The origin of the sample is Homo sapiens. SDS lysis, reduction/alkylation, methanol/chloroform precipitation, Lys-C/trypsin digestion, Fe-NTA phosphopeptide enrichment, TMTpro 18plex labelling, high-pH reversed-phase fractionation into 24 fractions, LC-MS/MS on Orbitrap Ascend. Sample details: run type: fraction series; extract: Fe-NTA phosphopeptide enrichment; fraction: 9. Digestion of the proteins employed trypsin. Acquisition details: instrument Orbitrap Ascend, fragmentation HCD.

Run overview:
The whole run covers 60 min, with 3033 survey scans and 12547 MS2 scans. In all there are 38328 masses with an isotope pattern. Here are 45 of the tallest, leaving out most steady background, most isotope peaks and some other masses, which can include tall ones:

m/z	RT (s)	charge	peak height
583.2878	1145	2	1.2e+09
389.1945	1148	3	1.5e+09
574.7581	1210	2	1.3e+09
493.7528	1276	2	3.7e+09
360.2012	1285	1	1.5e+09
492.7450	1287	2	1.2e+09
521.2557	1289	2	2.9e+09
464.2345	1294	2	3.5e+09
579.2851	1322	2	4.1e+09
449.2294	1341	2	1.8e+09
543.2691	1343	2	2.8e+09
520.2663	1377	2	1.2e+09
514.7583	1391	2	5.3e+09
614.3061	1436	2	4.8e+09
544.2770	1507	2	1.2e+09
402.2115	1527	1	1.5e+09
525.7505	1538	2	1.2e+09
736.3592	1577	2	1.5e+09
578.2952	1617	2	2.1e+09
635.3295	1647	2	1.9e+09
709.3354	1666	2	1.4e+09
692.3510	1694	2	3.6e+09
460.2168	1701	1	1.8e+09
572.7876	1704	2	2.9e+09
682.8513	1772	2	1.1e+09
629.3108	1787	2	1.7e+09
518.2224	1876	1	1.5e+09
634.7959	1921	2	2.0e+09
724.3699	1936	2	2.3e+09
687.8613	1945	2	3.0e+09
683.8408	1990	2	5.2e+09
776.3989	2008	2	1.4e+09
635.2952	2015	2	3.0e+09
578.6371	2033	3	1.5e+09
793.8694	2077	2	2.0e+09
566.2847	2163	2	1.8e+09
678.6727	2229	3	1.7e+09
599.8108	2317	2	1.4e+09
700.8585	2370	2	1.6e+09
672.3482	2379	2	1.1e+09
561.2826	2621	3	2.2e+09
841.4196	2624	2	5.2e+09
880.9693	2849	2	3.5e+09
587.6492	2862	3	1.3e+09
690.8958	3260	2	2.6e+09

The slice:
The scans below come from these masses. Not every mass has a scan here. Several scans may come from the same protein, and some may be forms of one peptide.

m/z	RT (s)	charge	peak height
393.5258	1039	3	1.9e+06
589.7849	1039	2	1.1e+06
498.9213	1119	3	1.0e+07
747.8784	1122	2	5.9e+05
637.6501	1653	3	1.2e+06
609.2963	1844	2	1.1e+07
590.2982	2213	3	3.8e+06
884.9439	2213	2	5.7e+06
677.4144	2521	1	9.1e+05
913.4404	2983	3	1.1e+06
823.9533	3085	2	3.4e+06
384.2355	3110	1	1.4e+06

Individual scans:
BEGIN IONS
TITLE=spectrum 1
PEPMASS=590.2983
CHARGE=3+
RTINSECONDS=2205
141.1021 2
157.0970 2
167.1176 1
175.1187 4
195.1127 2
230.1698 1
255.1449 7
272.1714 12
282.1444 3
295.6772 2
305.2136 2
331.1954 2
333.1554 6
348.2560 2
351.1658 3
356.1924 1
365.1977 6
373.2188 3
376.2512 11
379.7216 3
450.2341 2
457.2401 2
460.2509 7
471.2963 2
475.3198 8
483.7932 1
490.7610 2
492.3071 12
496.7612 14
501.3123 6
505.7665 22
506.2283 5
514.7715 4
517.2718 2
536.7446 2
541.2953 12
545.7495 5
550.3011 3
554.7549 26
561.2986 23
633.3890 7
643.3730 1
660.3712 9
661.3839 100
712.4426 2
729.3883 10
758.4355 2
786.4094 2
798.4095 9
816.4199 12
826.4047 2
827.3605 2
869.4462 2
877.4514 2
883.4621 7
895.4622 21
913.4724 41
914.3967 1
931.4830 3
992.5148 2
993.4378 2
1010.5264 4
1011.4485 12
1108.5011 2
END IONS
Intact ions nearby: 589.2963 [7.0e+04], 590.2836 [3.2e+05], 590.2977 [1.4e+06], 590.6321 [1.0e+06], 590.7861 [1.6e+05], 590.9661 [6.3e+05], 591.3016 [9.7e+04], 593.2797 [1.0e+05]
Assignments: int. PP-CO 167.1176, y1 175.1187, int. PP 195.1127, y2-NH3 255.1449, y2 272.1714, int. PPS 282.1444, cleaved tag 305.2136, a1 348.2560, y3-NH3 356.1924, y7-H3PO4^2 365.1977, y3 373.2188, b1 376.2512, y9-H3PO4^2 457.2401, y4 460.2509, b2 475.3198, y10-H3PO4^2 505.7665, y9^2 506.2283, y10-H2O^2 545.7495, y10^2 554.7549, y5 561.2986, a4 633.3890, b4-H2O 643.3730, y6 660.3712, b4 661.3839, y7-H3PO4 729.3883, b5 758.4355, y8-H3PO4 816.4199, y7 827.3605, y9-H3PO4 913.4724, y8 914.3967, y9-H2O 993.4378, y10-H3PO4 1010.5264, y9 1011.4485, y10 1108.5011
Interpretation: [TMTpro]-AVDAPPSS[Phospho]VTSTPR, probability 0.98
Source protein: CAP-Gly domain-containing linker protein 3 (CLIP3, Q96DZ5)

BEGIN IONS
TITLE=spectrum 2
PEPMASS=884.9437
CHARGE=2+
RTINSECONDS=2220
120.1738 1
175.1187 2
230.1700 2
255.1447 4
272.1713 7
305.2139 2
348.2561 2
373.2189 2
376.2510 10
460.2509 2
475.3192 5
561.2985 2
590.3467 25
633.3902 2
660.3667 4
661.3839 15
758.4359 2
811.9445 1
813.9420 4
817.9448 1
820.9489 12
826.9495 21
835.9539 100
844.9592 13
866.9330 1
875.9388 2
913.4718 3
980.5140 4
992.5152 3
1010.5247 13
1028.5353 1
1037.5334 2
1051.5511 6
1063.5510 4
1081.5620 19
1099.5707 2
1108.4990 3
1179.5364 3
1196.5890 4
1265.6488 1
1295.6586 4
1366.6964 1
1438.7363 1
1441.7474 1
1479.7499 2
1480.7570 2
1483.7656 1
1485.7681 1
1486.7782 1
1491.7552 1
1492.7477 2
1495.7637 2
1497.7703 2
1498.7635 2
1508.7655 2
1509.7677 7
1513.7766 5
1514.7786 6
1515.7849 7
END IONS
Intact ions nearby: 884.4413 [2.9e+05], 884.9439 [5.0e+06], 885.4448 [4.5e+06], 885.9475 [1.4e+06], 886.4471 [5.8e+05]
Same neutral mass as scan 1, in a different charge state and at about the same time. Shared peaks include scan 1's b5, y1, y2, y3, y4, y5, y6 and y10.
Assignments: y1 175.1187, y2-NH3 255.1447, y2 272.1713, cleaved tag 305.2139, a1 348.2561, y3 373.2189, b1 376.2510, y4 460.2509, b2 475.3192, y5 561.2985, b3 590.3467, a4 633.3902, y6 660.3667, b4 661.3839, b5 758.4359, p-H3PO4^2 835.9539, p-H2O^2 875.9388, y9-H3PO4 913.4718, y10-H3PO4 1010.5247, y11-H3PO4 1081.5620, y10 1108.4990, y11 1179.5364, y12-H3PO4 1196.5890, y13-H3PO4 1295.6586
Interpretation: [TMTpro]-AVDAPPSS[Phospho]VTSTPR, probability 0.55 or [TMTpro]-AVDAPPS[Phospho]SVTSTPR, probability 0.45
Same sequence; the site is what is uncertain.
Source protein: CAP-Gly domain-containing linker protein 3 (CLIP3, Q96DZ5)

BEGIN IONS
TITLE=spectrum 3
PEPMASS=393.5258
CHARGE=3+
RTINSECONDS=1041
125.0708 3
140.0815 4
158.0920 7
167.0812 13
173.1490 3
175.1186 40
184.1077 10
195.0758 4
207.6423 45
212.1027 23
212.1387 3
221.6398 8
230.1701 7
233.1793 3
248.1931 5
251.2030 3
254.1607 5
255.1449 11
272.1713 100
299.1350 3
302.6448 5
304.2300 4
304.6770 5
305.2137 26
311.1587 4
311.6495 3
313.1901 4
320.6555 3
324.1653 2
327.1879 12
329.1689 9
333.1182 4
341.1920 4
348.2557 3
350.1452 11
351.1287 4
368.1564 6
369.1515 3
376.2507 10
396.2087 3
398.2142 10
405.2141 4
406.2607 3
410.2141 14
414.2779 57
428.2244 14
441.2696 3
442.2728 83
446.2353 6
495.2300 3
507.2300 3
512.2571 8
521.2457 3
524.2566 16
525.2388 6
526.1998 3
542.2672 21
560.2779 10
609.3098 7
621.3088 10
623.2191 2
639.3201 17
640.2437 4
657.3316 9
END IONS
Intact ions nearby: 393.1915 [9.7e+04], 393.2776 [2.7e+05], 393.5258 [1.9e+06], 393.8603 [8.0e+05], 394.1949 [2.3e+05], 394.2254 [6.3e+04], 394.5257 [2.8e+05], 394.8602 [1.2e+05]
Assignments: y1-NH3 158.0920, y1 175.1186, int. PN-CO 184.1077, int. PN 212.1027, b1^2 221.6398, y2-H2O 254.1607, y2-NH3 255.1449, y2 272.1713, int. PNS 299.1350, cleaved tag 305.2137, b3^2 327.1879, y3-H3PO4 341.1920, y6^2 369.1515, b5-H3PO4^2 405.2141, a1 414.2779, y4-H3PO4 428.2244, b1 442.2728, y4 526.1998, y5-H3PO4 542.2672, y5-NH3 623.2191, y6-H3PO4 639.3201, y5 640.2437
Interpretation: [TMTpro]-HPNSS[Phospho]PR, probability 0.95
Source protein: AT-rich interactive domain-containing protein 4A (ARID4A, P29374)

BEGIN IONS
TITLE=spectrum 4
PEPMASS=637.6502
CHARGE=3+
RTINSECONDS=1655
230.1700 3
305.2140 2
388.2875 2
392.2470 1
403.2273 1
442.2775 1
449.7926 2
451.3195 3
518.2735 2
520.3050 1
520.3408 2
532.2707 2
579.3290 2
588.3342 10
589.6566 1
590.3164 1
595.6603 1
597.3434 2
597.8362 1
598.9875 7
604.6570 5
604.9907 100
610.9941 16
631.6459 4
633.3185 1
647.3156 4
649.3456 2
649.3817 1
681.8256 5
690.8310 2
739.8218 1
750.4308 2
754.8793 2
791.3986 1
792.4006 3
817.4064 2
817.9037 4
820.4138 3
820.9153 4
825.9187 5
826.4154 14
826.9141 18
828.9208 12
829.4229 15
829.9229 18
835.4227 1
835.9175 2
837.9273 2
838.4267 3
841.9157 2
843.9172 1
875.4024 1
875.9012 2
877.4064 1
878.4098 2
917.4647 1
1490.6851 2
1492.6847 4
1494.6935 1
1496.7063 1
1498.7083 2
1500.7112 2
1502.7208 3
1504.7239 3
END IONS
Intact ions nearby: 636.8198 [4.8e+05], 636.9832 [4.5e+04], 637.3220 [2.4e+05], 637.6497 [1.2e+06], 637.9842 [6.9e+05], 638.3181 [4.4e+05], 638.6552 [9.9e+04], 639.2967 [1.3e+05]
Assignments: cleaved tag 305.2140, b1 392.2470, b4^2 403.2273, y1 451.3195, b2 520.3050, y2-H3PO4 520.3408, b6^2 532.2707, p-H3PO4^3 604.9907, p-H2O^3 631.6459, b8^2 647.3156, b3 649.3456, y3-H3PO4 649.3817, b9-H3PO4^2 681.8256, y4-H3PO4 750.4308, b5-NH3 917.4647
Interpretation: [TMTpro]-SQEREETES[Phospho]K[TMTpro], probability 0.98
Source protein: AT-rich interactive domain-containing protein 4A (ARID4A, P29374)

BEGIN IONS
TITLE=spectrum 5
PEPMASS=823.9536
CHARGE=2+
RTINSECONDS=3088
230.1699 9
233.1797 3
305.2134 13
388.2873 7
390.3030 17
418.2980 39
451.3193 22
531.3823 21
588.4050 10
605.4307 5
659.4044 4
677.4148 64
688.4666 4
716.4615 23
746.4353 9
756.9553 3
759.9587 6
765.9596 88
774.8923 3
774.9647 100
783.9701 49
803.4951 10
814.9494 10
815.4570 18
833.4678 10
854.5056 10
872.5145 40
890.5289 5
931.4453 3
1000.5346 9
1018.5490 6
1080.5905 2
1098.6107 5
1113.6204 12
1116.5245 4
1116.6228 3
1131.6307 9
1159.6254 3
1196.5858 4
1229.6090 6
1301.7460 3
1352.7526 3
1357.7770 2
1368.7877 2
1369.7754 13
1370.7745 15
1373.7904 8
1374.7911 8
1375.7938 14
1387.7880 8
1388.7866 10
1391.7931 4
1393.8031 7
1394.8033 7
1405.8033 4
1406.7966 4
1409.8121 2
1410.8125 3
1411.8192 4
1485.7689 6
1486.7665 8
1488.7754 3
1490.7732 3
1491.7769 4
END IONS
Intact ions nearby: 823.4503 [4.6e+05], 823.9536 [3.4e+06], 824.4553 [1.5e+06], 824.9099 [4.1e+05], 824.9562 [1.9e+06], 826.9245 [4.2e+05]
Assignments: cleaved tag 305.2134, a1 390.3030, b1 418.2980, y1 451.3193, b2 531.3823, b3 588.4050, y3-H2O 659.4044, y3 677.4148, a4 688.4666, b4 716.4615, y4-H3PO4 746.4353, p-H3PO4^2 774.9647, b5 803.4951, p-H2O^2 814.9494, p-H2O^2 13C 815.4570, y5-H3PO4 833.4678, b6-H3PO4 872.5145, y5 931.4453, y7-H3PO4 1018.5490, b8-H3PO4 1098.6107, y7 1116.5245, y8-H3PO4 1131.6307, b8 1196.5858, y8 1229.6090
Interpretation: [TMTpro]-ILGQSS[Phospho]PEK[TMTpro], probability 0.99
Source protein: AT-rich interactive domain-containing protein 4A (ARID4A, P29374)

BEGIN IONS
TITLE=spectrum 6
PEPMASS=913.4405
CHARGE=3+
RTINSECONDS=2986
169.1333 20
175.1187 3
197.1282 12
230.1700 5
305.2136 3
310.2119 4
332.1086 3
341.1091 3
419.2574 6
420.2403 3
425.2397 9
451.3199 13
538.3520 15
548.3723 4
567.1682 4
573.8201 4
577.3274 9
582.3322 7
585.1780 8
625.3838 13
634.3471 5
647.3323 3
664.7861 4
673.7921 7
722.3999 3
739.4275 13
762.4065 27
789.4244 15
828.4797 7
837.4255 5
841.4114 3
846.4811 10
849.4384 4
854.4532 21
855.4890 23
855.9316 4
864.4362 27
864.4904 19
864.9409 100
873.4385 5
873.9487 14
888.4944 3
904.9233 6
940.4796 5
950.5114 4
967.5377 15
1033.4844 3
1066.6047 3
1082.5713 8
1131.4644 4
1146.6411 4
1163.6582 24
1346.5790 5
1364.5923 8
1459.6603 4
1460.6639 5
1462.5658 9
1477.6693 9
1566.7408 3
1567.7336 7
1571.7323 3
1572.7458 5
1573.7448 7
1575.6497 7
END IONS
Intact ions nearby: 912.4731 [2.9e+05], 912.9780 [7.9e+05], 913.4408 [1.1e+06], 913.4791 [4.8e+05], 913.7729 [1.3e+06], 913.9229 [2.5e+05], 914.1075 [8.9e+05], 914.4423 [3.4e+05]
Assignments: cleaved tag 305.2136, int. LPV 310.2119, int. DSE 332.1086, b1 419.2574, int. DLPV 425.2397, y1 451.3199, y2 538.3520, y8-NH3^2 573.8201, b3 577.3274, y8^2 582.3322, y3 625.3838, b4 634.3471, y4-NH3 722.3999, y4 739.4275, b5 762.4065, y5-NH3 837.4255, b6 849.4384, y5 854.4532, y6-NH3 950.5114, y6 967.5377, b8-H3PO4 1033.4844, y7 1066.6047, b8 1131.4644, y8-NH3 1146.6411, y8 1163.6582, b11-H3PO4 1364.5923, b11 1462.5658, b12-H3PO4 1477.6693, b12 1575.6497
Interpretation: [TMTpro]-NGTGQSS[Phospho]DSEDLPVLDNSSK[TMTpro], probability 0.90 or [TMTpro]-NGTGQSSDS[Phospho]EDLPVLDNSSK[TMTpro], probability 0.05
Same sequence; the site is what is uncertain.
Source protein: AT-rich interactive domain-containing protein 4A (ARID4A, P29374)

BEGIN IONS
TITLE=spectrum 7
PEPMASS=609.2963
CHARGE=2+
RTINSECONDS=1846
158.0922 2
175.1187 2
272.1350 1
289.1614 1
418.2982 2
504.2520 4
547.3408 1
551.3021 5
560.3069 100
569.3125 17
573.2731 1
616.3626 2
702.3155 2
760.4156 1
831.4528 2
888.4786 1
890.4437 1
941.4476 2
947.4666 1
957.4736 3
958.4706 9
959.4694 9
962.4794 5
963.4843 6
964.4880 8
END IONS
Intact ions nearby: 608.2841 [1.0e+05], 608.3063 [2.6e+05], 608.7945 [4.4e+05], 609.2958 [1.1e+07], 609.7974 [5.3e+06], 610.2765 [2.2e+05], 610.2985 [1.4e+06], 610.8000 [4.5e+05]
Assignments: y1-NH3 158.0922, y1 175.1187, y3-NH3 272.1350, y3 289.1614, b1 418.2982, y6 504.2520, b2 547.3408, p-H3PO4^2 560.3069, y7-H3PO4 573.2731, b3-H3PO4 616.3626, y8-H3PO4 702.3155, b5-H3PO4 760.4156, b6-H3PO4 831.4528, b7-H3PO4 888.4786
Interpretation: [TMTpro]-LES[Phospho]SGAGGR, probability 0.98
Source protein: Myeloid leukemia factor 2 (MLF2, Q15773)

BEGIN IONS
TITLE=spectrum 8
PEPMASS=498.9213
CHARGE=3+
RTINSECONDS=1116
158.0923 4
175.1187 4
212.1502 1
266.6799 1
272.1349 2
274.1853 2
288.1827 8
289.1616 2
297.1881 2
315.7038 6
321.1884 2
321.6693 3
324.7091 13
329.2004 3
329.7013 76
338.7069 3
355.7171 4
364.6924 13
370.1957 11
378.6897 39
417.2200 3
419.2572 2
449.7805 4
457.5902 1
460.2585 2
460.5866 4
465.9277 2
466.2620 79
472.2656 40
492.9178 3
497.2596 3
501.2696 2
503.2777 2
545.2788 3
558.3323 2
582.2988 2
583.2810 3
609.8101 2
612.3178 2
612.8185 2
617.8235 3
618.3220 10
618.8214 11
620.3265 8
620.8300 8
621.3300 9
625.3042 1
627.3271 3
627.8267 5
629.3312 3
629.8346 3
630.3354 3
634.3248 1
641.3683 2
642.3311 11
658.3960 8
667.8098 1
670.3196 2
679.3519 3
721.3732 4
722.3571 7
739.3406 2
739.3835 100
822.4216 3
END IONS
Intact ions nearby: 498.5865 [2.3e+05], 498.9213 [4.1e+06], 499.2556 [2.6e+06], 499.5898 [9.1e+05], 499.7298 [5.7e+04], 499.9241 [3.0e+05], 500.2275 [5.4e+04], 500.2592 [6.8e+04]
Assignments: y1-NH3 158.0923, y1 175.1187, y3-NH3 272.1349, b3^2 288.1827, y3 289.1616, y6^2 321.6693, b4-H3PO4^2 329.7013, y7^2 370.1957, b4^2 378.6897, y4 417.2200, b2 419.2572, p-H3PO4^3 466.2620, p-H2O^3 492.9178, y5 545.2788, b3-NH3 558.3323, y6-NH3 625.3042, y6 642.3311, b4-H3PO4 658.3960, y7-NH3 722.3571, b4-NH3 739.3406, y7 739.3835, y8-H3PO4 822.4216
Interpretation: [TMTpro]-GGRT[Phospho]PPQQGGR, probability 0.99
Source protein: Coiled-coil domain-containing protein 9 (CCDC9, Q9Y3X0)

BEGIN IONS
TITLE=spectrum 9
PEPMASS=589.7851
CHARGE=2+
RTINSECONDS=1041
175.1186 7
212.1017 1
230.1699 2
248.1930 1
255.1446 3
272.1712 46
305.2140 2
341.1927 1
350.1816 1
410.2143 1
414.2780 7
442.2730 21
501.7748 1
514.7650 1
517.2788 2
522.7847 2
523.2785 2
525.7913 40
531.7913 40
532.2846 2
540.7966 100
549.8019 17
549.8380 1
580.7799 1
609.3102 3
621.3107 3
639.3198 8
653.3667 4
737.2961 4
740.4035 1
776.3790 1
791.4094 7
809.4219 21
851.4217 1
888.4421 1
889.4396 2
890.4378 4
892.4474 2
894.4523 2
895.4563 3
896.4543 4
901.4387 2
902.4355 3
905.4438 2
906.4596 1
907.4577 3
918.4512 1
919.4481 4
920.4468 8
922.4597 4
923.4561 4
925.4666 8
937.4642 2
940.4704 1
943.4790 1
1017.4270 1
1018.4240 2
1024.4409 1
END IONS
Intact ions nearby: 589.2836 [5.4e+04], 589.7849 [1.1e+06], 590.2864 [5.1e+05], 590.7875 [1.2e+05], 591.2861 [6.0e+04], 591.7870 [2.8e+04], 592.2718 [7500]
The same neutral mass as scan 3, in a different charge state and at about the same time. Shared peaks include scan 3's b1, y1 and y2.
Assignments: y1 175.1186, int. PN 212.1017, y2-NH3 255.1446, y2 272.1712, cleaved tag 305.2140, y3-H3PO4 341.1927, a1 414.2780, b1 442.2730, p-H3PO4^2 540.7966, p-H2O^2 580.7799, y6-H3PO4 639.3198, b3 653.3667, y6 737.2961, b4 740.4035, b5-H3PO4 809.4219
Interpretation: [TMTpro]-HPNSS[Phospho]PR, probability 0.98
Source protein: AT-rich interactive domain-containing protein 4A (ARID4A, P29374)

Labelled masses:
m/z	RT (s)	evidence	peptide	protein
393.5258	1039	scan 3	[TMTpro]-HPNSS[Phospho]PR	ARID4A
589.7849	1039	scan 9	[TMTpro]-HPNSS[Phospho]PR	ARID4A
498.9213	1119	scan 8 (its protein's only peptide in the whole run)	[TMTpro]-GGRT[Phospho]PPQQGGR	CCDC9 (rests on one peptide)
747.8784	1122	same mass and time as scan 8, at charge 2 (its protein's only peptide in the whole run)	[TMTpro]-GGRT[Phospho]PPQQGGR	CCDC9 (rests on one peptide)
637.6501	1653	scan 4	[TMTpro]-SQEREETES[Phospho]K[TMTpro]	ARID4A
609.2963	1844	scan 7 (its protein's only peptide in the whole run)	[TMTpro]-LES[Phospho]SGAGGR	MLF2 (rests on one peptide)
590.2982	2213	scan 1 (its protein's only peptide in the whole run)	[TMTpro]-AVDAPPSS[Phospho]VTSTPR	CLIP3 (rests on one peptide)
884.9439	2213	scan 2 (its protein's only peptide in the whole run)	[TMTpro]-AVDAPPSS[Phospho]VTSTPR (site uncertain)	CLIP3 (rests on one peptide)
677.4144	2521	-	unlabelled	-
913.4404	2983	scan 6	[TMTpro]-NGTGQSS[Phospho]DSEDLPVLDNSSK[TMTpro] (site uncertain)	ARID4A
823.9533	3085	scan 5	[TMTpro]-ILGQSS[Phospho]PEK[TMTpro]	ARID4A
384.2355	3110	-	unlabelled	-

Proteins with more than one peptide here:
- Scans 3, 4, 5, 6 and 9: 4 peptides of AT-rich interactive domain-containing protein 4A (ARID4A, P29374). These scans cover residues 549-558, 859-867, 1103-1122 and 1160-1166 of its 1257 residues.